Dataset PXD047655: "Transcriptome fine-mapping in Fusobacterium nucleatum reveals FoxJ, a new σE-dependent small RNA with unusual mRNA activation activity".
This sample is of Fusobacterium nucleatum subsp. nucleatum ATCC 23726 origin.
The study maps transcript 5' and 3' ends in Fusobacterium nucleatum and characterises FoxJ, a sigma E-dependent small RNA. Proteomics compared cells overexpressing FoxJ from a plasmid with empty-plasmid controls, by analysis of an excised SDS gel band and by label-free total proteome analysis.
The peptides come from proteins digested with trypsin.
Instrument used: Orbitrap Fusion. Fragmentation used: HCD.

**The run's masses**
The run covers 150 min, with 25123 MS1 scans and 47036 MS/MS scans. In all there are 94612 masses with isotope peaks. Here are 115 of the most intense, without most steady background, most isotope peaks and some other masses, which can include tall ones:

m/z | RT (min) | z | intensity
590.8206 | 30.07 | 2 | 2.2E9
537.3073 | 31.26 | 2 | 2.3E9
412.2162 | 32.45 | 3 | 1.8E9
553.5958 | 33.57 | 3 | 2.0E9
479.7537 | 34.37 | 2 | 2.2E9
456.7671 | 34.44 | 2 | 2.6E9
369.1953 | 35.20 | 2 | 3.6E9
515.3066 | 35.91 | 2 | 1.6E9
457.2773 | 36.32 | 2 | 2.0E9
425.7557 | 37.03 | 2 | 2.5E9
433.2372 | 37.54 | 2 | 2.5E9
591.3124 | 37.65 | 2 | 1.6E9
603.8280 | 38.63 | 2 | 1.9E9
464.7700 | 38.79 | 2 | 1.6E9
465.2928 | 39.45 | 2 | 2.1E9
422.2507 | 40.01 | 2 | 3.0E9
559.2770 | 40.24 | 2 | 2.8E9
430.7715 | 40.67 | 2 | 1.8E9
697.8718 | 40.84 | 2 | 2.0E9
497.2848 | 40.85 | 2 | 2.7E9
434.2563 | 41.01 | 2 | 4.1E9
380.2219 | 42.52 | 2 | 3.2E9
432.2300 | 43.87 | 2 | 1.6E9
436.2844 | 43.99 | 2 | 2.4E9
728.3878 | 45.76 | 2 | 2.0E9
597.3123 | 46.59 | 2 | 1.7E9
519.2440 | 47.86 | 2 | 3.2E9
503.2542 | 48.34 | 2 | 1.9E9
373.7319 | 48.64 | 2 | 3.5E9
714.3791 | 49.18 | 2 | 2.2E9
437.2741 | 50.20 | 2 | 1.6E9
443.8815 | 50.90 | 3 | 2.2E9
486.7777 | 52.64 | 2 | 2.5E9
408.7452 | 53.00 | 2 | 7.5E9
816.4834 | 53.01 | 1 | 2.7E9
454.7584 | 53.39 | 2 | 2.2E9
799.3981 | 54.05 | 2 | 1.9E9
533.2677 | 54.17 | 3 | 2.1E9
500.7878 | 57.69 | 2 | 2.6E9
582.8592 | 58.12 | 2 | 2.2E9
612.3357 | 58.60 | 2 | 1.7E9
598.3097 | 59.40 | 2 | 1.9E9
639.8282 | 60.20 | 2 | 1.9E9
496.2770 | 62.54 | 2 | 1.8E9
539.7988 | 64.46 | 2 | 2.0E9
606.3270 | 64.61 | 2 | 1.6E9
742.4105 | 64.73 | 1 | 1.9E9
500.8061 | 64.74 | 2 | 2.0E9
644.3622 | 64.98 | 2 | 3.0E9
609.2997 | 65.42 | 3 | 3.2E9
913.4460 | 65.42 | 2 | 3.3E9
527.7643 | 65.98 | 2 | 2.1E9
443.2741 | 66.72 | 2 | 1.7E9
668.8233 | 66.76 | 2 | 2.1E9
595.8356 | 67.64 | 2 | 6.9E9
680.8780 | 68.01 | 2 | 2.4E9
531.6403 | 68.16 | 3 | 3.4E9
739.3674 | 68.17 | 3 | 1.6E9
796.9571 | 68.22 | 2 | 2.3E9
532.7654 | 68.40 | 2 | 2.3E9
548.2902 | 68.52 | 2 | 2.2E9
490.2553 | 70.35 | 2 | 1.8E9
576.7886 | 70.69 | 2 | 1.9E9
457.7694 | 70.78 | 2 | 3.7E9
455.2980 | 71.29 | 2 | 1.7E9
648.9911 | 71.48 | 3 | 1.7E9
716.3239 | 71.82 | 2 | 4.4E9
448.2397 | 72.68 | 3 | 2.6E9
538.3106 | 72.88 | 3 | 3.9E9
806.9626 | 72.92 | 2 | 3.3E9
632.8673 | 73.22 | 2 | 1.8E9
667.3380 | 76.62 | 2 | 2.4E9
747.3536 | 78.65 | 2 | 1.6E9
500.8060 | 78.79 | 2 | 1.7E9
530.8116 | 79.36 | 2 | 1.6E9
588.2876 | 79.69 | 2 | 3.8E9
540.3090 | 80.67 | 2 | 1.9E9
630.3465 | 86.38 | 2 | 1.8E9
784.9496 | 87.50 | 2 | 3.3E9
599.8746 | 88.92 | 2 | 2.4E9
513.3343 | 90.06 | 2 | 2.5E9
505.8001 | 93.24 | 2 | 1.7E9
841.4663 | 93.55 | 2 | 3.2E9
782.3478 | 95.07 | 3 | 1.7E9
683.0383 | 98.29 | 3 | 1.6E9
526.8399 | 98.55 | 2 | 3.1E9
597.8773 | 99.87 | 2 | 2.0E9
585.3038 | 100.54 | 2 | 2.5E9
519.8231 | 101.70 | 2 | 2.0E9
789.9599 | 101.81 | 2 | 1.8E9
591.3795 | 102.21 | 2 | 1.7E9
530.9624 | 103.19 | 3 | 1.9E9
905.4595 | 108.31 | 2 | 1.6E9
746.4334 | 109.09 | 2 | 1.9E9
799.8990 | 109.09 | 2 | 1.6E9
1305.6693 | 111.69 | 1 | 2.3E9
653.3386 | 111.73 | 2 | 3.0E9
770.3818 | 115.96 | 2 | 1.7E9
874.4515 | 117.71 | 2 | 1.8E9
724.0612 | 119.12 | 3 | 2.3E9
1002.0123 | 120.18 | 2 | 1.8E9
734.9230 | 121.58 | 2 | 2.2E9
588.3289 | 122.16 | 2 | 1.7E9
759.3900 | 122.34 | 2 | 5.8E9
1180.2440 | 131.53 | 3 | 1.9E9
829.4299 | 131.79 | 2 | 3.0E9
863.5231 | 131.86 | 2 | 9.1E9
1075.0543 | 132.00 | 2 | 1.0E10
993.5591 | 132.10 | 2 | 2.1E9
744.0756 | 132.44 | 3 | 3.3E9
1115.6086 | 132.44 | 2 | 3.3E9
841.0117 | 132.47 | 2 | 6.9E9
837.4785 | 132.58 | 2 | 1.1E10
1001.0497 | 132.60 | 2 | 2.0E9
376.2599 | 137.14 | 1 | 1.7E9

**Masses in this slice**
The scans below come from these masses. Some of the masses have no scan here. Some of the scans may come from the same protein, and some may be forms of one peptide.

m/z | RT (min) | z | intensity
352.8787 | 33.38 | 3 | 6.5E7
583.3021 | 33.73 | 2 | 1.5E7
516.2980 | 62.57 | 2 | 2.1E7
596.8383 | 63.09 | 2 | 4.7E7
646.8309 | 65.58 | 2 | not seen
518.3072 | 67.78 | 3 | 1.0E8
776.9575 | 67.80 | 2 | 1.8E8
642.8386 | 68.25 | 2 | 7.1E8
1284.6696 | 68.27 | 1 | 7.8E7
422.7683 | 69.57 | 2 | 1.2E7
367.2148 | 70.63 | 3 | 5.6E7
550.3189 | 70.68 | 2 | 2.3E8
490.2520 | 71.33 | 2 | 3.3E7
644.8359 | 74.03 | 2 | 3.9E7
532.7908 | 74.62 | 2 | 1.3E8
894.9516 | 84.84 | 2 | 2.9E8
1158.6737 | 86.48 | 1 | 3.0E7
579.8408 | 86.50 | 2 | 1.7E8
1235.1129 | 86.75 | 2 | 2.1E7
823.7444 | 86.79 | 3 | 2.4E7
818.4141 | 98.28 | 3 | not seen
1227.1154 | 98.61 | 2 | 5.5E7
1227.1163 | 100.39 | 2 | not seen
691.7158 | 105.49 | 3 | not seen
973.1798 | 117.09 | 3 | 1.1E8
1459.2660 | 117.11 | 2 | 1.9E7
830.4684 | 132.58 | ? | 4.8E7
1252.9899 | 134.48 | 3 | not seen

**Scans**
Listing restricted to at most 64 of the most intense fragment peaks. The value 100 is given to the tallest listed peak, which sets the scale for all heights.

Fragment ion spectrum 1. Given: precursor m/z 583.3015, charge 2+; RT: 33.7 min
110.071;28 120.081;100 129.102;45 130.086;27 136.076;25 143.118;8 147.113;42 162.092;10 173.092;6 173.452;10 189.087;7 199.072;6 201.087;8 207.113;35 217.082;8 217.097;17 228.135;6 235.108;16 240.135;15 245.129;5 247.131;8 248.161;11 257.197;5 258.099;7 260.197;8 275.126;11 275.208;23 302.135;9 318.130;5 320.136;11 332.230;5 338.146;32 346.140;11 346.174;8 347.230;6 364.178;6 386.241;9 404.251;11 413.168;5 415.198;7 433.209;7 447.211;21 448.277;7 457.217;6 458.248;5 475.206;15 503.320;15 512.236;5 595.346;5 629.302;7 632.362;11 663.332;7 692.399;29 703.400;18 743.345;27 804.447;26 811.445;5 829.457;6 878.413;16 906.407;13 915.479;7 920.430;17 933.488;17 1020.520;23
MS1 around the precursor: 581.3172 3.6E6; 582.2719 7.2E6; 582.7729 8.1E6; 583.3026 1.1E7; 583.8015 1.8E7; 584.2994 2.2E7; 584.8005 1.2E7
Labelled peaks: 147.113: y1 +K | 260.197: y2 +I | 457.217: b4 | 629.302: b6 +TA | 743.345: b7 +N | 906.407: b8 +Y | 129.102: y1-H2O | 130.086: y1-NH3 | 878.413: a8 | 136.076: Imm-Y
First choice: RANDTANYIK (0.99)
Source protein: Phosphoglycerate mutase family protein (HMPREF0397_1362, D5RDS7)
Looks chimeric with: FSETAEVEKK/2 at m/z 584.30, with 235.108: b2 | 275.208: y2 | 404.251: y3 | 503.320: y4 | 632.362: y5 | 703.400: y6 | 804.447: y7 | 933.488: y8 | 1020.520: y9

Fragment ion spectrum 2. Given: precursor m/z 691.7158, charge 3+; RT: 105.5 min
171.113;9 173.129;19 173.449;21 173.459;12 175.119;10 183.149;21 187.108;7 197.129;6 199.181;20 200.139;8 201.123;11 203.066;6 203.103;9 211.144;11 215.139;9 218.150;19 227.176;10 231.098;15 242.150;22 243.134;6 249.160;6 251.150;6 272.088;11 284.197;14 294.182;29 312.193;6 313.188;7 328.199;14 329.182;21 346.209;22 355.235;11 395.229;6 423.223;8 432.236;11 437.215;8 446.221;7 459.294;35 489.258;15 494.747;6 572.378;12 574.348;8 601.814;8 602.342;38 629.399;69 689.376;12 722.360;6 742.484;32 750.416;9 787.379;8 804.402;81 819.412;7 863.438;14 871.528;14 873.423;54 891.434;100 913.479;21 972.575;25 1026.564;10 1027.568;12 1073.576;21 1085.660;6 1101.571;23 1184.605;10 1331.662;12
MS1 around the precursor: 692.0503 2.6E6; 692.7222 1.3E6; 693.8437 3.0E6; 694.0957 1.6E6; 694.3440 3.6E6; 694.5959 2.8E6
Labelled peaks: 218.150: y2 +AK | 346.209: y3 +Q | 459.294: y4 +I | 572.378: y5 +I | 629.399: y6 +G | 742.484: y7 +L | 871.528: y8 +E | 972.575: y9 +T | 1085.660: y10 +L | 432.236: b3 +RFQ | 489.258: b4 +G | 602.342: b5 +L | 689.376: b6 +S | 804.402: b7 +D | 891.434: b8 +S | 446.221: b8(2+) | 494.747: b9(2+) +P | 1101.571: b10 +L | 601.814: b11(2+) +T | 1331.662: b12 +E | 200.139: y2-H2O | 201.123: y2-NH3 | 328.199: y3-H2O | 329.182: y3-NH3 | 787.379: b7-NH3 | 873.423: b8-H2O | 437.215: b8-H2O(2+) | 1184.605: b11-H2O | 574.348: a5 | 863.438: a8 | 1073.576: a10 | 171.113: internal GL | 183.149: internal PL-CO | 197.129: internal LT-H2O | 199.181: internal II-CO | 203.066: internal SD | 203.103: internal TE-CO | 211.144: internal PL | 215.139: internal LT | 227.176: internal II | 231.098: internal TE | 242.150: internal IQ | 243.134: internal EL | 284.197: internal LGI | 294.182: internal PLT-H2O | 312.193: internal PLT | 313.188: internal IQA | 355.235: internal IIQ
First choice: RFQGLSDSPLTELGIIQAK (0.99)
Source protein: Phosphoglycerate mutase family protein (HMPREF0397_1362, D5RDS7)

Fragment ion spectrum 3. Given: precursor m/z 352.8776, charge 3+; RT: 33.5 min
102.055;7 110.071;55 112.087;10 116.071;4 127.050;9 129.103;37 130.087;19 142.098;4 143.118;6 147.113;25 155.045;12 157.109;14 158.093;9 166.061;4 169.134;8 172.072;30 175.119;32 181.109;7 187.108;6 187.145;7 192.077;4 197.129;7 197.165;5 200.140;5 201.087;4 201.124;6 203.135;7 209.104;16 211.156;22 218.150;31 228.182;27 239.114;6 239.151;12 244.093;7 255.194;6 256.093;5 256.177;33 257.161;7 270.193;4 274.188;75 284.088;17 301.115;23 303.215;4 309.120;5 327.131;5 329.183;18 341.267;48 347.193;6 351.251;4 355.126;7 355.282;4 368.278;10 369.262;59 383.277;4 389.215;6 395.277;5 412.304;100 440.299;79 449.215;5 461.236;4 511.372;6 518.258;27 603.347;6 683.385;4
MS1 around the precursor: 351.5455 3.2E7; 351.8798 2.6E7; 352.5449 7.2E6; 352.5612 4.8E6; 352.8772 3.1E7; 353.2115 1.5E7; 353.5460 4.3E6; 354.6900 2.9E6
Labelled peaks: 147.113: y1 +K | 218.150: y2 +A | 347.193: y3 +E | 461.236: y4 +N | 518.258: y5 +G | 256.177: b2 +RV | 369.262: b3 +L | 440.299: b4 +A | 129.103: y1-H2O | 130.087: y1-NH3 | 200.140: y2-H2O | 201.124: y2-NH3 | 329.183: y3-H2O | 239.151: b2-NH3 | 351.251: b3-H2O | 228.182: a2 | 341.267: a3 | 412.304: a4 | 301.115: internal GNE | 102.055: Imm-E | 112.087: Imm-R-NH3
First choice: RVLAVGNEAK (0.99)
Source protein: Cell shape-determining protein MreB (ppx2, D5RB70)

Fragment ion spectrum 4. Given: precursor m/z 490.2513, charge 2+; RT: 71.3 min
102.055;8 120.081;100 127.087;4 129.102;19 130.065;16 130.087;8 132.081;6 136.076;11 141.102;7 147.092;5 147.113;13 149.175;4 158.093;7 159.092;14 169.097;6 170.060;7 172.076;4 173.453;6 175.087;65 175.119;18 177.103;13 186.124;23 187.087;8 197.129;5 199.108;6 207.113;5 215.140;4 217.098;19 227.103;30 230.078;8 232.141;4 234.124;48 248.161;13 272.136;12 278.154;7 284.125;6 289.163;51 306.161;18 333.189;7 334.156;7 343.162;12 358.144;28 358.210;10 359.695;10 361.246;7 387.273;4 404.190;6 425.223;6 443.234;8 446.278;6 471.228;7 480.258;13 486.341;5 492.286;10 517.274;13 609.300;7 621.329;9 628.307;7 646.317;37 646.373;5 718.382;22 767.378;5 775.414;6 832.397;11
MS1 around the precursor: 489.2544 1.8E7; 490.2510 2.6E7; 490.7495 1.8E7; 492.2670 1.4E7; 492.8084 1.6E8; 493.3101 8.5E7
Labelled peaks: 147.113: y1 +K | 248.161: y2 +T | 361.246: y3 +L | 492.286: y4 +M | 621.329: y5 +E | 718.382: y6 +P | 359.695: y6(2+) | 129.102: y1-H2O | 130.087: y1-NH3 | 234.124: a2 | 358.144: internal PEM | 471.228: internal PEML | 102.055: Imm-E | 120.081: Imm-F
First choice: NFPEMLTK (0.50); NFPEMITK (0.50)
Mass alone cannot separate the I and L versions.
Source protein: Cell shape-determining protein MreB (ppx2, D5RB70)
Looks chimeric with: FWEIDNR/2 at m/z 490.24, with 175.119: y1 | 289.163: y2 | 334.156: b2 | 404.190: y3 | 517.274: y4 | 646.317: y5 | 832.397: y6

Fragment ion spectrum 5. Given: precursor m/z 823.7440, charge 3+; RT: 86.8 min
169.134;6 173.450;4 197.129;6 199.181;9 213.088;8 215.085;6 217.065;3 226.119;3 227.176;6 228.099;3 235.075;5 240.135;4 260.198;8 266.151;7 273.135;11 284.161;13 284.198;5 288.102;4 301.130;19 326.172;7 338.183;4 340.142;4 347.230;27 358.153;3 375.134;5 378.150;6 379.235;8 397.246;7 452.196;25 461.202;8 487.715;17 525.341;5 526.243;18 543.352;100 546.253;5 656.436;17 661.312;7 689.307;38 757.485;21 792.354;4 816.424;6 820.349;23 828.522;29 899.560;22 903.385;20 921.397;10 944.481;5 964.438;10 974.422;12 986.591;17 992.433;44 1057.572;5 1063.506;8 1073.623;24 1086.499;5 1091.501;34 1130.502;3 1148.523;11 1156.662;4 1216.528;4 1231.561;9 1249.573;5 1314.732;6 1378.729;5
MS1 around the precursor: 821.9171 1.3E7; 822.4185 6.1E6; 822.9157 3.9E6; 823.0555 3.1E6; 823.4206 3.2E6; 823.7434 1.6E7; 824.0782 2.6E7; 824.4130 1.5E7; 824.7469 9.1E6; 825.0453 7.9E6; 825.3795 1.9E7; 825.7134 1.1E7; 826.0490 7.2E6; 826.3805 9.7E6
Labelled peaks: 260.198: y2 +LK | 347.230: y3 +S | 543.352: y5 +PV | 656.436: y6 +L | 757.485: y7 +T | 828.522: y8 +A | 899.560: y9 +A | 986.591: y10 +S | 1073.623: y11 +S | 1378.729: y14 +GTM[+15.9949] | 301.130: b2 +HY | 358.153: b3 +G | 526.243: b5 +PA | 689.307: b6 +Y | 820.349: b7 +M | 921.397: b8 +T | 461.202: b8(2+) | 992.433: b9 +A | 1091.501: b10 +V | 546.253: b10(2+) | 1148.523: b11 +G | 1249.573: b12 +T | 525.341: y5-H2O | 1156.662: y12-CH4SO | 1314.732: y14-CH4SO | 340.142: b3-H2O | 903.385: b8-H2O | 452.196: b8-H2O(2+) | 974.422: b9-H2O | 487.715: b9-H2O(2+) | 1231.561: b12-H2O | 273.135: a2 | 661.312: a6 | 792.354: a7 | 964.438: a9 | 1063.506: a10 | 169.134: internal PV-CO | 197.129: internal PV | 217.065: internal M[+15.9949]S-H2O | 226.119: internal GPA | 235.075: internal M[+15.9949]S | 266.151: internal PVS-H2O | 284.161: internal PVS | 397.246: internal LPVS
First choice: HYGPAYMTAVGTM[+15.9949]SSAATLPVSLK (0.99)
Source protein: Transporter, dicarboxylate/amino acid:cation Na+/H+ symporter family protein (HMPREF0397_0883, D5RCE8)

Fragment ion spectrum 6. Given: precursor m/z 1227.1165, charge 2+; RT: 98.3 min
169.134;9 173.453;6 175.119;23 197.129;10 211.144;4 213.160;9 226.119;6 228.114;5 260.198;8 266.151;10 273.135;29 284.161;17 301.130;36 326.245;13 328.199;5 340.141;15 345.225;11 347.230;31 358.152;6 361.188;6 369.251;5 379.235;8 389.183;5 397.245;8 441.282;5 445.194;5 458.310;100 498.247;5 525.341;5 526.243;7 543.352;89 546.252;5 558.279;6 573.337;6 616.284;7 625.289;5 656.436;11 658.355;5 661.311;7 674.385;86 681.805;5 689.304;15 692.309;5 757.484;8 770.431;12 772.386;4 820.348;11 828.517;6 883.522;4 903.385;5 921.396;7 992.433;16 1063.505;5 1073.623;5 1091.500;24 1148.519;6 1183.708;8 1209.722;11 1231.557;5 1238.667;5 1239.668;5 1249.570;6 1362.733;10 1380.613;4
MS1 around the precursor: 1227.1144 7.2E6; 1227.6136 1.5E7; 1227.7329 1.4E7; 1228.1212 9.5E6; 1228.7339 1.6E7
Compared with scan 5, the neutral mass is about 15.99 Da lighter. The peaks in common include scan 5's b12, y2, y3, y5, y6, y7, y8 and y11. Moved by the same mass: scan 5's y14 to 1362.733.
Labelled peaks: 260.198: y2 +LK | 347.230: y3 +S | 543.352: y5 +PV | 656.436: y6 +L | 757.484: y7 +T | 828.517: y8 +A | 1073.623: y11 +SSA | 1362.733: y14 +GTM | 301.130: b2 +HY | 358.152: b3 +G | 526.243: b5 +PA | 689.304: b6 +Y | 820.348: b7 +M | 921.396: b8 +T | 992.433: b9 +A | 1091.500: b10 +V | 1148.519: b11 +G | 1249.570: b12 +T | 625.289: b12(2+) | 1380.613: b13 +M | 525.341: y5-H2O | 340.141: b3-H2O | 903.385: b8-H2O | 1231.557: b12-H2O | 616.284: b12-H2O(2+) | 681.805: b13-H2O(2+) | 273.135: a2 | 498.247: a5 | 661.311: a6 | 1063.505: a10 | 169.134: internal PV-CO | 197.129: internal PV | 211.144: internal LP | 226.119: internal GPA | 266.151: internal PVS-H2O | 284.161: internal PVS | 389.183: internal YGPA | 397.245: internal LPVS
First choice: HYGPAYMTAVGTMSSAATLPVSLK (0.99)
Source protein: Transporter, dicarboxylate/amino acid:cation Na+/H+ symporter family protein (HMPREF0397_0883, D5RCE8)

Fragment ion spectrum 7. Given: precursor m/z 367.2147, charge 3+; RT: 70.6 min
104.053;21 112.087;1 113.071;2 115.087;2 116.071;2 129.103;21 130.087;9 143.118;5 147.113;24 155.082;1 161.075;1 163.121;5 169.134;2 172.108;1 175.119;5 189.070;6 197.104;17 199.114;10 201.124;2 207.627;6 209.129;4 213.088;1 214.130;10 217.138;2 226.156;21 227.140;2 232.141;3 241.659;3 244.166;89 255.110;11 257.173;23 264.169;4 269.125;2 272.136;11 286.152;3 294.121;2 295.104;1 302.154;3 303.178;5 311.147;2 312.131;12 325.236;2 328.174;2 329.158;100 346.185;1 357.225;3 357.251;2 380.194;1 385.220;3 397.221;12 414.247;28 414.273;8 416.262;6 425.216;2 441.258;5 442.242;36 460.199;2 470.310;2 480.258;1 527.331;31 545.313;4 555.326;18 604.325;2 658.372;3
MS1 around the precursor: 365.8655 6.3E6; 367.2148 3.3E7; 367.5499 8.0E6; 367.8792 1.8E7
Labelled peaks: 147.113: y1 +K | 244.166: y2 +P | 357.251: y3 +L | 414.273: y4 +G | 545.313: y5 +M | 214.130: b2 +GR | 329.158: b3 +D | 442.242: b4 +L | 555.326: b5 +L | 129.103: y1-H2O | 130.087: y1-NH3 | 226.156: y2-H2O | 227.140: y2-NH3 | 197.104: b2-NH3 | 311.147: b3-H2O | 312.131: b3-NH3 | 425.216: b4-NH3 | 414.247: a4 | 527.331: a5 | 161.075: internal MG-CO | 189.070: internal MG | 272.136: internal RD | 302.154: internal LMG | 385.220: internal RDL | 104.053: Imm-M | 112.087: Imm-R-NH3
First choice: GRDLLMGLPK (0.99)
Source protein: Cell shape-determining protein MreB (ppx2, D5RB70)

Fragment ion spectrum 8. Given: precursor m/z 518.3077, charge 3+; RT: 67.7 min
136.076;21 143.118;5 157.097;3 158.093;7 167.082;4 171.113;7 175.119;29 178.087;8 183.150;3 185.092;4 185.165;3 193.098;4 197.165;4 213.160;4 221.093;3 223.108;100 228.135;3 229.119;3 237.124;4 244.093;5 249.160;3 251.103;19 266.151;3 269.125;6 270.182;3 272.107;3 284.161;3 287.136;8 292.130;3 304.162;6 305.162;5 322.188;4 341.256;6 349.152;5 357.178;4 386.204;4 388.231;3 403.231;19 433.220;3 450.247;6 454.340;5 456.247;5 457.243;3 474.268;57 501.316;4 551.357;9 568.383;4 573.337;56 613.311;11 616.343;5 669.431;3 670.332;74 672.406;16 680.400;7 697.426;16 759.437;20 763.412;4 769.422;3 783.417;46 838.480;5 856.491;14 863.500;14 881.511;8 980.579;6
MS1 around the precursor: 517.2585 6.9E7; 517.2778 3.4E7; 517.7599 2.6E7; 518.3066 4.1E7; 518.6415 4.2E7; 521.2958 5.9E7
Labelled peaks: 175.119: y1 +R | 304.162: y2 +E | 403.231: y3 +V | 474.268: y4 +A | 573.337: y5 +V | 672.406: y6 +V | 759.437: y7 +S | 856.491: y8 +P | 341.256: b3 +KIV | 454.340: b4 +L | 568.383: b5 +N | 697.426: b6 +E | 881.511: b8 +PS | 980.579: b9 +V | 158.093: y1-NH3 | 287.136: y2-NH3 | 386.204: y3-NH3 | 457.243: y4-NH3 | 838.480: y8-H2O | 551.357: b5-NH3 | 680.400: b6-NH3 | 863.500: b8-H2O | 669.431: a6 | 143.118: internal VA-CO | 157.097: internal PS-CO | 167.082: internal PS-H2O | 171.113: internal VA | 185.092: internal PS | 185.165: internal IV-CO | 213.160: internal IV | 228.135: internal LN | 229.119: internal VE | 244.093: internal NE | 266.151: internal PSV-H2O | 270.182: internal VVA | 284.161: internal PSV | 357.178: internal LNE | 456.247: internal VLNE
First choice: KIVLNEPSVVAVER (0.99)
Source protein: Cell shape-determining protein MreB (ppx2, D5RB70)
Looks chimeric with: SYIGYQFR/2 at m/z 517.26, with 251.103: b2 | 322.188: y2 | 450.247: y3 | 613.311: y4 | 670.332: y5 | 783.417: y6

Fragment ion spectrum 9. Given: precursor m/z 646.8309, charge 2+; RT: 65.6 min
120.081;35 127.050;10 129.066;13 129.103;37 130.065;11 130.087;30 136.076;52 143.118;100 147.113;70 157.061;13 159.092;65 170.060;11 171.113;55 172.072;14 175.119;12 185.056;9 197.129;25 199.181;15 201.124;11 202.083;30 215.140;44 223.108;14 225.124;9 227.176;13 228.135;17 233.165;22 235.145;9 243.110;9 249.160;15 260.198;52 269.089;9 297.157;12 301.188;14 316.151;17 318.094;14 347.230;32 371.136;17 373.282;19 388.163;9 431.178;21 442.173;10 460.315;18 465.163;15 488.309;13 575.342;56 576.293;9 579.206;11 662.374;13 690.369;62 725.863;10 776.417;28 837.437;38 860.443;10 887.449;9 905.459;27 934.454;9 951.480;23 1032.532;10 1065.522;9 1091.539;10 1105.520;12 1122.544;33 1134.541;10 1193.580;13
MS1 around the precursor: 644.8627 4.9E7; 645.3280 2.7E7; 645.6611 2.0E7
Labelled peaks: 147.113: y1 +K | 260.198: y2 +I | 373.282: y3 +I | 488.309: y4 +D | 575.342: y5 +S | 690.369: y6 +D | 837.437: y7 +F | 951.480: y8 +N | 1065.522: y9 +N | 1122.544: y10 +G | 1193.580: y11 +A | 171.113: b2 +VA | 228.135: b3 +G | 129.103: y1-H2O | 130.087: y1-NH3 | 934.454: y8-NH3 | 1105.520: y10-NH3 | 143.118: a2 | 129.066: internal AG | 172.072: internal GN | 199.181: internal II-CO | 227.176: internal II | 243.110: internal AGN | 316.151: internal SDI | 318.094: internal DSD | 431.178: internal DSDI | 465.163: internal FDSD | 120.081: Imm-F
First choice: VAGNNFDSDIIK (0.99)
Source protein: Cell shape-determining protein MreB (ppx2, D5RB70)

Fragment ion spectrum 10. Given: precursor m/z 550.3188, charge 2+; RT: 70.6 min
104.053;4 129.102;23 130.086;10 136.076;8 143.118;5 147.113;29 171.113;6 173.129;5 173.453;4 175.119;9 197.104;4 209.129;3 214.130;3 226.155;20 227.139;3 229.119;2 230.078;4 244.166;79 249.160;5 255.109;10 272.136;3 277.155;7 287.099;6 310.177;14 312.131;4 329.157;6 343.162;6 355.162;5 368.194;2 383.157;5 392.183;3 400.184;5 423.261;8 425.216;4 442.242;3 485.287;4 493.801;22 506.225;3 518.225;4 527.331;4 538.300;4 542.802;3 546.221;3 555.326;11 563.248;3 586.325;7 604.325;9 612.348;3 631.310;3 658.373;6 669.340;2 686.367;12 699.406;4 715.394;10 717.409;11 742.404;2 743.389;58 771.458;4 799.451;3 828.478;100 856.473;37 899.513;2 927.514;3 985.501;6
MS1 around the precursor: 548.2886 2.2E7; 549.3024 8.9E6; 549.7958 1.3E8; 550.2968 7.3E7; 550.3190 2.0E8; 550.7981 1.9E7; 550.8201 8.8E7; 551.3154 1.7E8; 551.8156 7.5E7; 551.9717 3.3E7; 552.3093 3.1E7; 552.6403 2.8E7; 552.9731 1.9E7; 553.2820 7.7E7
Same neutral mass as scan 7, in a different charge state and at about the same time. Recurring here: scan 7's b2, b3, b4, b5, y1 and y2.
Labelled peaks: 147.113: y1 +K | 244.166: y2 +P | 214.130: b2 +GR | 329.157: b3 +D | 442.242: b4 +L | 555.326: b5 +L | 686.367: b6 +M | 743.389: b7 +G | 856.473: b8 +L | 129.102: y1-H2O | 130.086: y1-NH3 | 226.155: y2-H2O | 227.139: y2-NH3 | 197.104: b2-NH3 | 312.131: b3-NH3 | 425.216: b4-NH3 | 538.300: b5-NH3 | 669.340: b6-NH3 | 527.331: a5 | 658.373: a6 | 715.394: a7 | 828.478: a8 | 143.118: internal GL-CO | 171.113: internal GL | 229.119: internal DL | 104.053: Imm-M
First choice: GRDLLMGLPK (0.99)
Source protein: Cell shape-determining protein MreB (ppx2, D5RB70)
Looks chimeric with: DRILGMLQR/2 at m/z 551.31, with 175.119: y1 | 272.136: b2 | 604.325: y5 | 717.409: y6 | 799.451: b7 | 927.514: b8

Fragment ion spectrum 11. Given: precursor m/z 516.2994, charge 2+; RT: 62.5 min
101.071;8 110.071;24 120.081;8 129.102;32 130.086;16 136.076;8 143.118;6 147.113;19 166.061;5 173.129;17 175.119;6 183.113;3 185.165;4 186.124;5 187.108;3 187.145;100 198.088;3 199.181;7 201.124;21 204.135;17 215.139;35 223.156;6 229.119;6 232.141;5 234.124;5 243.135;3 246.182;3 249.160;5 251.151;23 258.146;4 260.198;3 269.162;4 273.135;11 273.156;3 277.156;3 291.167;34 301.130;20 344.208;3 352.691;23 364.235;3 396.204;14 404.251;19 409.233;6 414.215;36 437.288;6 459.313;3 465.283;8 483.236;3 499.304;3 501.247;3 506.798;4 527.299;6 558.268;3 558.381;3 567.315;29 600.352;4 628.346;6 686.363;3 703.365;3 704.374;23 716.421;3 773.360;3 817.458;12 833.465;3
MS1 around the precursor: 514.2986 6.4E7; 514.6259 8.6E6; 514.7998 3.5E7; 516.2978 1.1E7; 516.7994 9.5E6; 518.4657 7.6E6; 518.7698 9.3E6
Labelled peaks: 147.113: y1 +K | 204.135: y2 +G | 291.167: y3 +S | 404.251: y4 +I | 567.315: y5 +Y | 704.374: y6 +H | 352.691: y6(2+) | 817.458: y7 +L | 409.233: y7(2+) | 215.139: b2 +TL | 465.283: b4 +LH | 628.346: b5 +Y | 129.102: y1-H2O | 130.086: y1-NH3 | 186.124: y2-H2O | 187.108: y2-NH3 | 273.156: y3-H2O | 686.363: y6-H2O | 187.145: a2 | 437.288: a4 | 600.352: a5 | 173.129: internal IS-CO | 183.113: internal IS-H2O | 201.124: internal IS | 223.156: internal LH-CO | 249.160: internal YI-CO | 251.151: internal LH | 258.146: internal ISG | 273.135: internal HY-CO | 277.156: internal YI | 301.130: internal HY | 364.235: internal LLH | 414.215: internal LHY | 501.247: internal HYIS | 527.299: internal LLHY | 110.071: Imm-H | 136.076: Imm-Y
First choice: TLLHYISGK (0.99)
Source protein: Phosphoglycerate mutase family protein (HMPREF0397_1362, D5RDS7)

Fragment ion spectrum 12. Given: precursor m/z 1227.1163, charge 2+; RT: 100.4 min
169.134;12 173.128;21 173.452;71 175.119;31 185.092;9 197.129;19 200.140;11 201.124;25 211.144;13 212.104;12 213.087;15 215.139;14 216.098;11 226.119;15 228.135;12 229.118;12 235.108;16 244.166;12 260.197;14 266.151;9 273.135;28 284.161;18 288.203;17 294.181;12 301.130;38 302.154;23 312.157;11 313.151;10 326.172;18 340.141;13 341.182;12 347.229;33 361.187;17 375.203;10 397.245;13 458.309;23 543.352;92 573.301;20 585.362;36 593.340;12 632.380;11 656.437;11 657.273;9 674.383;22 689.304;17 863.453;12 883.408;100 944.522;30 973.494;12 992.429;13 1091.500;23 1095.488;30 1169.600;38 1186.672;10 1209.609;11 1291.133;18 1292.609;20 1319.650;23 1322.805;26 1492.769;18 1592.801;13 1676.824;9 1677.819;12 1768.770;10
Same precursor as scan 6, but 2 min later. Recurring here: scan 6's b2, b6, b9, b10, y2, y3, y5 and y6.
Labelled peaks: 260.197: y2 +LK | 347.229: y3 +S | 543.352: y5 +PV | 656.437: y6 +L | 301.130: b2 +HY | 689.304: b6 | 992.429: b9 +MTA | 1091.500: b10 +V | 340.141: b3-H2O | 273.135: a2 | 226.119: internal GPA | 228.135: internal AVG | 266.151: internal PVS-H2O | 284.161: internal PVS | 397.245: internal LPVS
First choice: HYGPAYMTAVGTMSSAATLPVSLK (0.90)
Source protein: Transporter, dicarboxylate/amino acid:cation Na+/H+ symporter family protein (HMPREF0397_0883, D5RCE8)

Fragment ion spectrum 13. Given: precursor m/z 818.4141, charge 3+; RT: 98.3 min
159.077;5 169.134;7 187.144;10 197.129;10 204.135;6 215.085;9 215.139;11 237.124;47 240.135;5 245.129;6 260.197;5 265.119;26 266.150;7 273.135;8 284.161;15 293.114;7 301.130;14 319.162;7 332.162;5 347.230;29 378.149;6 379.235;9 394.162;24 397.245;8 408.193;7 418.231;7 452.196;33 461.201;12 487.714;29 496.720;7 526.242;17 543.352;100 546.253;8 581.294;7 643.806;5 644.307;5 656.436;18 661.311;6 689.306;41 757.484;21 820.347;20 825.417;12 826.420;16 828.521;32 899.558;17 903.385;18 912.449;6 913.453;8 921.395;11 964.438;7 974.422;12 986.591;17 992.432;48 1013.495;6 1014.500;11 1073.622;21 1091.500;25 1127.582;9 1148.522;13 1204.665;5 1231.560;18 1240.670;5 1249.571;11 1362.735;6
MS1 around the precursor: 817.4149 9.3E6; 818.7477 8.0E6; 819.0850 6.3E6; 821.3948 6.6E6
Same neutral mass as scan 6, at another charge and at about the same time. Recurring here: that scan's y2, y3, y5, y6, y7, y8, y11 and y14.
Labelled peaks: 260.197: y2 +LK | 347.230: y3 +S | 543.352: y5 +PV | 656.436: y6 +L | 757.484: y7 +T | 828.521: y8 +A | 899.558: y9 +A | 986.591: y10 +S | 1073.622: y11 +S | 1204.665: y12 +M | 1362.735: y14 +GT | 301.130: b2 +HY | 526.242: b5 +GPA | 689.306: b6 +Y | 820.347: b7 +M | 921.395: b8 +T | 461.201: b8(2+) | 992.432: b9 +A | 496.720: b9(2+) | 1091.500: b10 +V | 546.253: b10(2+) | 1148.522: b11 +G | 1249.571: b12 +T | 215.139: y4-NH3(2+) | 903.385: b8-H2O | 452.196: b8-H2O(2+) | 974.422: b9-H2O | 487.714: b9-H2O(2+) | 1231.560: b12-H2O | 273.135: a2 | 661.311: a6 | 964.438: a9 | 159.077: internal GT | 169.134: internal PV-CO | 197.129: internal PV | 266.150: internal PVS-H2O | 284.161: internal PVS | 332.162: internal PAY | 397.245: internal LPVS
First choice: HYGPAYMTAVGTMSSAATLPVSLK (0.99)
Source protein: Transporter, dicarboxylate/amino acid:cation Na+/H+ symporter family protein (HMPREF0397_0883, D5RCE8)

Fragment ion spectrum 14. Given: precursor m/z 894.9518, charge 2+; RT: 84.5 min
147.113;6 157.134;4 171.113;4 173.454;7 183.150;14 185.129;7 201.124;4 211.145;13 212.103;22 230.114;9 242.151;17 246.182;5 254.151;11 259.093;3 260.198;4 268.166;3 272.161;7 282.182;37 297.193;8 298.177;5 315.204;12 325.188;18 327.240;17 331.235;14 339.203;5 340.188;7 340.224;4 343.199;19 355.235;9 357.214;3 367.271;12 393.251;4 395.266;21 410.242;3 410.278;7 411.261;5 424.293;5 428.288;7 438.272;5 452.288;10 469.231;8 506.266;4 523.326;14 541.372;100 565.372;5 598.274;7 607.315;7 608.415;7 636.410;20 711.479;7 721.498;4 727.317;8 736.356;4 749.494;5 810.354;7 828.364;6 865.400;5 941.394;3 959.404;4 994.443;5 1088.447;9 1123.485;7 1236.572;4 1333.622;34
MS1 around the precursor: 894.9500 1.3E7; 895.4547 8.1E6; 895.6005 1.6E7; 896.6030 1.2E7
Labelled peaks: 147.113: y1 +K | 246.182: y2 +V | 506.266: y4 +ME | 607.315: y5 +T | 736.356: y6 +E | 865.400: y7 +E | 994.443: y8 +E | 1123.485: y9 +E | 1236.572: y10 +L | 1333.622: y11 +P | 171.113: b2 +IG | 272.161: b3 +T | 343.199: b4 +A | 357.214: y3-H2O | 254.151: b3-H2O | 325.188: b4-H2O | 438.272: b5-H2O | 315.204: a4 | 212.103: internal GTA-H2O | 230.114: internal GTA | 282.182: internal ALP | 340.188: internal PLE | 395.266: internal ALPL | 469.231: internal PLEE | 598.274: internal PLEEE | 727.317: internal PLEEEE
First choice: IGTALPLEEEETMEVK (0.99)
Source protein: Cell shape-determining protein MreB (ppx2, D5RB70)

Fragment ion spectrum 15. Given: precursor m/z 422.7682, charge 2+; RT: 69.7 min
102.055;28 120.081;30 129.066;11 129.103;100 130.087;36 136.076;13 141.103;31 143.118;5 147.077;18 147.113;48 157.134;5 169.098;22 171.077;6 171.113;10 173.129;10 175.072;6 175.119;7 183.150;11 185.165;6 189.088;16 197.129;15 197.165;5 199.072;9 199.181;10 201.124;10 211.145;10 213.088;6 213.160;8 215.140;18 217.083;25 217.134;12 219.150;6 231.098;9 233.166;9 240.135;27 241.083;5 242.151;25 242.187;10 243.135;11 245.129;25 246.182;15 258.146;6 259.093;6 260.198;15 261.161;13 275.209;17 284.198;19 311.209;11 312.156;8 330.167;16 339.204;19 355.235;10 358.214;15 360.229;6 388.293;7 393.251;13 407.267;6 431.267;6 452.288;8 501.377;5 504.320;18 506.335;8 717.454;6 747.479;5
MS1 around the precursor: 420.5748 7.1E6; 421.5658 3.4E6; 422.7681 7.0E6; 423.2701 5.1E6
Labelled peaks: 147.113: y1 +K | 260.198: y2 +L | 407.267: y3 +F | 506.335: y4 +V | 242.151: b2 +QL | 339.204: b3 +P | 129.103: y1-H2O | 130.087: y1-NH3 | 242.187: y2-H2O | 311.209: a3 | 360.229: internal VFL | 120.081: Imm-F
First choice: QLPVFLK (0.98)
Source protein: Transporter, dicarboxylate/amino acid:cation Na+/H+ symporter family protein (HMPREF0397_0883, D5RCE8)

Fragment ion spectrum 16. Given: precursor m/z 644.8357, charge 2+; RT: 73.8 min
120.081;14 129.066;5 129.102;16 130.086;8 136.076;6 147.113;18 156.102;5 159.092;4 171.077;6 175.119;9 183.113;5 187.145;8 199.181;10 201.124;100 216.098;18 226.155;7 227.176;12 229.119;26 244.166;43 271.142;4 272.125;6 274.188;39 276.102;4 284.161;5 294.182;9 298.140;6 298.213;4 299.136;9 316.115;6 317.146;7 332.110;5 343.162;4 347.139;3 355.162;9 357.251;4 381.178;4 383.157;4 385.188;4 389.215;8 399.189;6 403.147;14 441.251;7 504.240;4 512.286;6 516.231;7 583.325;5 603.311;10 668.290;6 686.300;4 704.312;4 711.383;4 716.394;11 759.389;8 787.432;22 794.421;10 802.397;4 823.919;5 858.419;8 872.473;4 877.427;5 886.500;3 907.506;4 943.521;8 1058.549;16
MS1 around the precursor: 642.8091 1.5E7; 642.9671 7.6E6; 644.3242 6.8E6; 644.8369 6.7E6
Labelled peaks: 147.113: y1 +K | 244.166: y2 +P | 357.251: y3 +I | 759.389: y7 | 872.473: y8 +L | 229.119: b2 +DI | 129.102: y1-H2O | 130.086: y1-NH3 | 226.155: y2-H2O | 298.140: b3-H2O | 399.189: b4-H2O | 201.124: a2 | 316.115: internal DEA | 332.110: internal SDE | 403.147: internal SDEA
First choice: DISTLSDEAIPK (0.99)
Source protein: Phosphoglycerate mutase family protein (HMPREF0397_1362, D5RDS7)
Looks chimeric with: TNTIM[+15.9949]QAAFFK/2 at m/z 644.33, with 216.098: b2 | 294.182: y2 | 317.146: b3 | 441.251: y3 | 512.286: y4 | 583.325: y5 | 711.383: y6 | 858.419: y7

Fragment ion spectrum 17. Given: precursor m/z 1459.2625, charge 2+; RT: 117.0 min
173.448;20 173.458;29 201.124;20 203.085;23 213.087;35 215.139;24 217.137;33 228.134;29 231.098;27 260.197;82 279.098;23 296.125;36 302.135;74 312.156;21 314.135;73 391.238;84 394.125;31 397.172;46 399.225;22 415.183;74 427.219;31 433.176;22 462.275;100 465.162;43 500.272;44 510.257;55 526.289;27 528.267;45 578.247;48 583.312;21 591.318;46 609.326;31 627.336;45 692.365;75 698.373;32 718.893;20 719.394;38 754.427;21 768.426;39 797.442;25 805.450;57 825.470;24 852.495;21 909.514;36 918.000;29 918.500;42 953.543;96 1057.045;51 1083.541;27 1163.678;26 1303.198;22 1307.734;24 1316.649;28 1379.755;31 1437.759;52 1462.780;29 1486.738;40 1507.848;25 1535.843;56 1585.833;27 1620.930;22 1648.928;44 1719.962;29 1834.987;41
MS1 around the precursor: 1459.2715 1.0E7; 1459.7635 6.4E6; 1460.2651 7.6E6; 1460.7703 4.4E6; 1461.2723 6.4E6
Labelled peaks: 260.197: y2 +IK | 391.238: y3 +M | 462.275: y4 +A | 591.318: y5 +E | 692.365: y6 +T | 805.450: y7 +I | 1083.541: y9 +YD | 314.135: b3 +TPD | 415.183: b4 +T | 528.267: b5 +I | 627.336: b6 +V | 698.373: b7 +A | 797.442: b8 +V | 953.543: b9 +R | 1163.678: b11 +PL | 1379.755: b13 +SE | 718.893: b14(2+) +G | 1535.843: b15 +V | 768.426: b15(2+) | 1648.928: b16 +I | 1719.962: b17 +A | 1834.987: b18 +D | 918.000: b18(2+) | 1057.045: b20(2+) +YD | 296.125: b3-H2O | 397.172: b4-H2O | 510.257: b5-H2O | 609.326: b6-H2O | 500.272: a5 | 1507.848: a15 | 1620.930: a16 | 201.124: internal LS | 203.085: internal AM | 213.087: internal PD | 215.139: internal TI | 231.098: internal TE | 279.098: internal DY | 302.135: internal TEA | 394.125: internal DYD | 399.225: internal EGVI | 427.219: internal PDTI | 433.176: internal TEAM | 465.162: internal ADYD | 526.289: internal PDTIV | 583.312: internal PLSEGV | 918.500: b18(2+) isotope
First choice: TPDTIVAVRPLSEGVIADYDITEAMIK (0.99)
Source protein: Cell shape-determining protein MreB (ppx2, D5RB70)

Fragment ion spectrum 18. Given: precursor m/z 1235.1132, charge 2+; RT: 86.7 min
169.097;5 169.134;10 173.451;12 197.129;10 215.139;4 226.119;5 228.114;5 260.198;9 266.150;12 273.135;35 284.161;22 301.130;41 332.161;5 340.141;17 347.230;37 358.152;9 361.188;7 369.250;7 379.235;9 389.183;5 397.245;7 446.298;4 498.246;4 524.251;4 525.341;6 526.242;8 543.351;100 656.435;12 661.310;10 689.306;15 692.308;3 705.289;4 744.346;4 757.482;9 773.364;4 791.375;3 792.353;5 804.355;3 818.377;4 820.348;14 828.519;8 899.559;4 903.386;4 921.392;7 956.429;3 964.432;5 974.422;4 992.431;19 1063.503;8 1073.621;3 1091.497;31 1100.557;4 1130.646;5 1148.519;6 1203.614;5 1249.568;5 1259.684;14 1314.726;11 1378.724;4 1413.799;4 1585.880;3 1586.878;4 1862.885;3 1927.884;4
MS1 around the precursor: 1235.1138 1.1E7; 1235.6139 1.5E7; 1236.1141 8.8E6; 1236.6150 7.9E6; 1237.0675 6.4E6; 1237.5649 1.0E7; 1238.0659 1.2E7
Same neutral mass as scan 5, at another charge and at about the same time. Shared peaks include scan 5's y3, y5, y6, y7, y8, y9, y11 and y14.
Labelled peaks: 260.198: y2 +LK | 347.230: y3 +S | 446.298: y4 +V | 543.351: y5 +P | 656.435: y6 +L | 757.482: y7 +T | 828.519: y8 +A | 899.559: y9 +A | 1073.621: y11 +SS | 1378.724: y14 +GTM[+15.9949] | 301.130: b2 +HY | 358.152: b3 +G | 526.242: b5 +PA | 689.306: b6 +Y | 820.348: b7 +M | 921.392: b8 +T | 992.431: b9 +A | 1091.497: b10 +V | 1148.519: b11 +G | 1249.568: b12 +T | 525.341: y5-H2O | 1314.726: y14-CH4SO | 1413.799: y15-CH4SO | 1585.880: y17-CH4SO | 340.141: b3-H2O | 903.386: b8-H2O | 974.422: b9-H2O | 1862.885: b19-CH4SO | 273.135: a2 | 498.246: a5 | 661.310: a6 | 792.353: a7 | 964.432: a9 | 1063.503: a10 | 169.097: internal PA | 169.134: internal PV-CO | 197.129: internal PV | 215.139: internal TL | 226.119: internal GPA | 266.150: internal PVS-H2O | 284.161: internal PVS | 332.161: internal PAY | 389.183: internal YGPA | 397.245: internal LPVS | 1586.878: y17-CH4SO isotope
First choice: HYGPAYMTAVGTM[+15.9949]SSAATLPVSLK (0.99)
Source protein: Transporter, dicarboxylate/amino acid:cation Na+/H+ symporter family protein (HMPREF0397_0883, D5RCE8)

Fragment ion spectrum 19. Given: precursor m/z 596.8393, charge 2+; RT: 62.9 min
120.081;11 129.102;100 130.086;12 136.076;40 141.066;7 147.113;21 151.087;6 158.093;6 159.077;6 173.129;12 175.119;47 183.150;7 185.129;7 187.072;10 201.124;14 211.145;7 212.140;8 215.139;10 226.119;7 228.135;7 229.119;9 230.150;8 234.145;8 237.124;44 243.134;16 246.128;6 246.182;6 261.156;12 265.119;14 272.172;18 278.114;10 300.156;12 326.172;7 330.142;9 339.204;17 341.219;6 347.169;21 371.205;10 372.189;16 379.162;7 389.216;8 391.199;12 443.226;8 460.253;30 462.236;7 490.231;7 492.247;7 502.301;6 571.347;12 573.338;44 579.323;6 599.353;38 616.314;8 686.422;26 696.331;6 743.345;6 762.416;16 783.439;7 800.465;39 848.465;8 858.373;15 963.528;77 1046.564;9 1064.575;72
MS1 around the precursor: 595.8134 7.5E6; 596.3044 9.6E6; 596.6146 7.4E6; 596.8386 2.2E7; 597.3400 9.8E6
Labelled peaks: 175.119: y1 +R | 347.169: y3 +GD | 460.253: y4 +I | 573.338: y5 +L | 686.422: y6 +L | 800.465: y7 +N | 963.528: y8 +Y | 1064.575: y9 +T | 230.150: b2 +KT | 158.093: y1-NH3 | 330.142: y3-NH3 | 443.226: y4-NH3 | 783.439: y7-NH3 | 1046.564: y9-H2O | 212.140: b2-H2O | 490.231: b4-NH3 | 228.135: internal NL | 237.124: internal TY-CO | 265.119: internal TY | 278.114: internal YN | 341.219: internal NLL | 379.162: internal TYN | 391.199: internal YNL | 492.247: internal TYNL | 136.076: Imm-Y
First choice: KTYNLLIGDR (0.99)
Source protein: Cell shape-determining protein MreB (ppx2, D5RB70)
Looks chimeric with: ADLEYPLQNK/2 at m/z 595.81, with 147.113: y1 | 187.072: b2 | 261.156: y2 | 300.156: b3 | 389.216: y3 | 502.301: y4 | 599.353: y5 | 762.416: y6

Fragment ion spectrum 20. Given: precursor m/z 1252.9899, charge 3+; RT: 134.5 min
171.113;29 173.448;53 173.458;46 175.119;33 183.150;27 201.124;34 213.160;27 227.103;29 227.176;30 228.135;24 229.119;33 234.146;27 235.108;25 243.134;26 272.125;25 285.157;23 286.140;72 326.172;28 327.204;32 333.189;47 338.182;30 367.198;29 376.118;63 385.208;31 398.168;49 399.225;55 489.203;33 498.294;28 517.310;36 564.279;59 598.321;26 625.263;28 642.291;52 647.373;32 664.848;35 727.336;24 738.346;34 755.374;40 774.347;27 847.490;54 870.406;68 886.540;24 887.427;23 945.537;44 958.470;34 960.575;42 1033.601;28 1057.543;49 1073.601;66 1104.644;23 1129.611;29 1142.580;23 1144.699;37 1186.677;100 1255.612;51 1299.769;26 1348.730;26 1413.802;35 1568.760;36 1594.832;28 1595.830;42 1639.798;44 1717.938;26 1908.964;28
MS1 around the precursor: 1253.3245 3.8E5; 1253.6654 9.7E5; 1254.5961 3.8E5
Labelled peaks: 234.146: y2 +SK | 647.373: y7 | 847.490: y9 +SL | 960.575: y10 +I | 1144.699: y12 +AI | 1717.938: y19 | 327.204: b4 | 774.347: b9 | 887.427: b10 +I | 958.470: b11 +A | 1057.543: b12 +V
First choice: AAALGSGMDIAVPEGNMIIDIGGGSTDVAIISLGGTVVSK (0.90)
Source protein: Cell shape-determining protein MreB (ppx2, D5RB70)

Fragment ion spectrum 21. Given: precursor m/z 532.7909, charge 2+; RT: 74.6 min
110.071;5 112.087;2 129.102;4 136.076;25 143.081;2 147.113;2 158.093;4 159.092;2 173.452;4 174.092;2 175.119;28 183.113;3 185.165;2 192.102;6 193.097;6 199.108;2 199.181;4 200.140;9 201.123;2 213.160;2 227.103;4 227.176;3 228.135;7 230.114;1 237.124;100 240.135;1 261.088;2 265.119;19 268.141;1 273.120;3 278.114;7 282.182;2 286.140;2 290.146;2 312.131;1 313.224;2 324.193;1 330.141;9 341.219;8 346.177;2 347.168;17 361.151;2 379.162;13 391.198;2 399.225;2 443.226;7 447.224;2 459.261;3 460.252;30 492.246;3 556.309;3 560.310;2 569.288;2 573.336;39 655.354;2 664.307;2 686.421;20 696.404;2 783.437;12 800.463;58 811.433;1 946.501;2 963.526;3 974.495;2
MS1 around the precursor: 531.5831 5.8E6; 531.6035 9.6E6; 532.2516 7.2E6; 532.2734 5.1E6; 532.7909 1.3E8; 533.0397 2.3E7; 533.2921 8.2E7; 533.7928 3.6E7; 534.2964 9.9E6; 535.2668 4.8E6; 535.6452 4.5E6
Against scan 19, this peptide measures about 128.10 Da lighter. The peaks in common include scan 19's y1, y3, y4, y5, y6, y7 and y8.
Labelled peaks: 175.119: y1 +R | 290.146: y2 +D | 347.168: y3 +G | 460.252: y4 +I | 573.336: y5 +L | 686.421: y6 +L | 800.463: y7 +N | 963.526: y8 +Y | 265.119: b2 +TY | 379.162: b3 +N | 492.246: b4 +L | 158.093: y1-NH3 | 273.120: y2-NH3 | 330.141: y3-NH3 | 443.226: y4-NH3 | 556.309: y5-NH3 | 783.437: y7-NH3 | 946.501: y8-NH3 | 361.151: b3-H2O | 237.124: a2 | 199.181: internal LL-CO | 200.140: internal NL-CO | 227.176: internal LL | 228.135: internal NL | 278.114: internal YN | 286.140: internal IGD | 341.219: internal NLL | 391.198: internal YNL | 399.225: internal LIGD | 112.087: Imm-R-NH3 | 136.076: Imm-Y
First choice: TYNLLIGDR (0.99)
Source protein: Cell shape-determining protein MreB (ppx2, D5RB70)

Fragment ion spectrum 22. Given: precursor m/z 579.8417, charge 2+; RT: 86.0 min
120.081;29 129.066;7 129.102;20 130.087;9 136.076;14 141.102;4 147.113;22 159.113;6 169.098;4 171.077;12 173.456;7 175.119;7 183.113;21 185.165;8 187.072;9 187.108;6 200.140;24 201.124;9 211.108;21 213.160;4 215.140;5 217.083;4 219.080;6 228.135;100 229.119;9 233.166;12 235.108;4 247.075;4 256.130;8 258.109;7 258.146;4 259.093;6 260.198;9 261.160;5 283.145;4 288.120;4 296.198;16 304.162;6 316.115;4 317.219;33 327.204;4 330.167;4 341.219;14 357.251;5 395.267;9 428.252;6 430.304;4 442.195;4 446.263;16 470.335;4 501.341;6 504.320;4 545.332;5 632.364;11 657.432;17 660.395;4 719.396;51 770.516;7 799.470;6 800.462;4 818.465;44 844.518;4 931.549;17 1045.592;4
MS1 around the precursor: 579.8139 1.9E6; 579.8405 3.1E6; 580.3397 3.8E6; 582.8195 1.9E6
Labelled peaks: 147.113: y1 +K | 260.198: y2 +L | 317.219: y3 +G | 446.263: y4 +E | 545.332: y5 +V | 632.364: y6 +S | 719.396: y7 +S | 818.465: y8 +V | 931.549: y9 +I | 1045.592: y10 +N | 228.135: b2 +LN | 341.219: b3 +I | 129.102: y1-H2O | 130.087: y1-NH3 | 428.252: y4-H2O | 211.108: b2-NH3 | 200.140: a2 | 159.113: internal VS-CO | 169.098: internal VS-H2O | 185.165: internal IV-CO | 187.072: internal EG | 187.108: internal VS | 201.124: internal VE-CO | 213.160: internal IV | 229.119: internal VE | 327.204: internal NIV
First choice: LNIVSSVEGLK (0.99)
Source protein: Transporter, dicarboxylate/amino acid:cation Na+/H+ symporter family protein (HMPREF0397_0883, D5RCE8)

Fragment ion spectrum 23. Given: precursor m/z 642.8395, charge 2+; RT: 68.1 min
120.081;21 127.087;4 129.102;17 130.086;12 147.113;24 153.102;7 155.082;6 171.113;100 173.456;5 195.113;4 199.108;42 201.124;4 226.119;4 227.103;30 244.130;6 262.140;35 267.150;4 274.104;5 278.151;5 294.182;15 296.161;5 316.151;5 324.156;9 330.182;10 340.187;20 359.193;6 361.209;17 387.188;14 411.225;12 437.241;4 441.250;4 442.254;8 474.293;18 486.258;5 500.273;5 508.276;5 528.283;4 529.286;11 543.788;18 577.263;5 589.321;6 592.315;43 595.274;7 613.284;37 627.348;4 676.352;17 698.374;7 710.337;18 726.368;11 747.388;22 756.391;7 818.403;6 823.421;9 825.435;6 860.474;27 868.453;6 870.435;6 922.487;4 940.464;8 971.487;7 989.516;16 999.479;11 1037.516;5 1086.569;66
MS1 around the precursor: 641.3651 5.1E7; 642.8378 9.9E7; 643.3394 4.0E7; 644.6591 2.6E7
Labelled peaks: 147.113: y1 +K | 262.140: y2 +D | 361.209: y3 +V | 474.293: y4 +I | 589.321: y5 +D | 676.352: y6 +S | 747.388: y7 +A | 860.474: y8 +L | 989.516: y9 +E | 1086.569: y10 +P | 543.788: y10(2+) | 592.315: y11(2+) +P | 199.108: b2 +TP | 296.161: b3 +P | 129.102: y1-H2O | 130.086: y1-NH3 | 244.130: y2-H2O | 486.258: y9-H2O(2+) | 278.151: b3-H2O | 171.113: a2 | 195.113: internal PP | 227.103: internal PE | 274.104: internal ASD | 316.151: internal SDI | 324.156: internal PPE | 340.187: internal PEL | 387.188: internal LASD | 411.225: internal PELA | 437.241: internal PPEL | 508.276: internal PPELA | 613.284: internal PELASD
First choice: TPPELASDIVDK (0.99)
Source protein: Cell shape-determining protein MreB (ppx2, D5RB70)

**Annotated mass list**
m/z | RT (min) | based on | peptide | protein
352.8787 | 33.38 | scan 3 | RVLAVGNEAK | ppx2
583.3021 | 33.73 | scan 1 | RANDTANYIK | Phosphoglycerate mutase family protein (D5RDS7)
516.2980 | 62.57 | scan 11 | TLLHYISGK | Phosphoglycerate mutase family protein (D5RDS7)
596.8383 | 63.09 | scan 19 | KTYNLLIGDR | ppx2
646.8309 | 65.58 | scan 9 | VAGNNFDSDIIK | ppx2
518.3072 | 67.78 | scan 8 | KIVLNEPSVVAVER | ppx2
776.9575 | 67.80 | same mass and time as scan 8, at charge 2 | KIVLNEPSVVAVER | ppx2
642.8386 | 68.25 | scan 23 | TPPELASDIVDK | ppx2
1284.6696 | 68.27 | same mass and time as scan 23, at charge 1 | TPPELASDIVDK | ppx2
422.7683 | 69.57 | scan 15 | QLPVFLK | Transporter, dicarboxylate/amino acid:cation Na+/H+ symporter family protein (D5RCE8)
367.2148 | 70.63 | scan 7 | GRDLLMGLPK | ppx2
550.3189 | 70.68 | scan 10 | GRDLLMGLPK | ppx2
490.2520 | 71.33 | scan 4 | NFPEMLTK (I or L uncertain) | ppx2
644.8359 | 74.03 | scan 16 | DISTLSDEAIPK | Phosphoglycerate mutase family protein (D5RDS7)
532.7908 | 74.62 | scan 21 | TYNLLIGDR | ppx2
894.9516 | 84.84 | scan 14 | IGTALPLEEEETMEVK | ppx2
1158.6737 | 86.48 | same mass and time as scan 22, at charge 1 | LNIVSSVEGLK | Transporter, dicarboxylate/amino acid:cation Na+/H+ symporter family protein (D5RCE8)
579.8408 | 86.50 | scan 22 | LNIVSSVEGLK | Transporter, dicarboxylate/amino acid:cation Na+/H+ symporter family protein (D5RCE8)
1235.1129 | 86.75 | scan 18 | HYGPAYMTAVGTM[+15.9949]SSAATLPVSLK | Transporter, dicarboxylate/amino acid:cation Na+/H+ symporter family protein (D5RCE8)
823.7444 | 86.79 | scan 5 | HYGPAYMTAVGTM[+15.9949]SSAATLPVSLK | Transporter, dicarboxylate/amino acid:cation Na+/H+ symporter family protein (D5RCE8)
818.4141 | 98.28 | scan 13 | HYGPAYMTAVGTMSSAATLPVSLK | Transporter, dicarboxylate/amino acid:cation Na+/H+ symporter family protein (D5RCE8)
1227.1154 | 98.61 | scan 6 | HYGPAYMTAVGTMSSAATLPVSLK | Transporter, dicarboxylate/amino acid:cation Na+/H+ symporter family protein (D5RCE8)
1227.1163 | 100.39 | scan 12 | HYGPAYMTAVGTMSSAATLPVSLK | Transporter, dicarboxylate/amino acid:cation Na+/H+ symporter family protein (D5RCE8)
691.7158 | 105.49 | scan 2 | RFQGLSDSPLTELGIIQAK | Phosphoglycerate mutase family protein (D5RDS7)
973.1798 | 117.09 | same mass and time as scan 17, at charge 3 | TPDTIVAVRPLSEGVIADYDITEAMIK | ppx2
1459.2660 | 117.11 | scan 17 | TPDTIVAVRPLSEGVIADYDITEAMIK | ppx2
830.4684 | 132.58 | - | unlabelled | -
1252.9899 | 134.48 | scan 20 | AAALGSGMDIAVPEGNMIIDIGGGSTDVAIISLGGTVVSK | ppx2

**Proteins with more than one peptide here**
- Scans 1, 2, 11 and 16: 4 peptides of Phosphoglycerate mutase family protein (HMPREF0397_1362, D5RDS7). These scans cover residues 18-36, 57-66 and 158-178 of its 206 residues.
- Scans 3, 4, 7, 8, 9, 10, 14, 17, 19, 20, 21 and 23: 11 peptides of Cell shape-determining protein MreB (ppx2, D5RB70). These scans cover residues 30-43, 47-56, 62-88, 141-180, 184-195, 199-208, 217-242, 273-284 and 297-304 of its 342 residues.
- Scans 5, 6, 12, 13, 15, 18 and 22: 3 peptides of Transporter, dicarboxylate/amino acid:cation Na+/H+ symporter family protein (HMPREF0397_0883, D5RCE8). These scans cover residues 103-113, 195-201 and 235-258 of its 390 residues.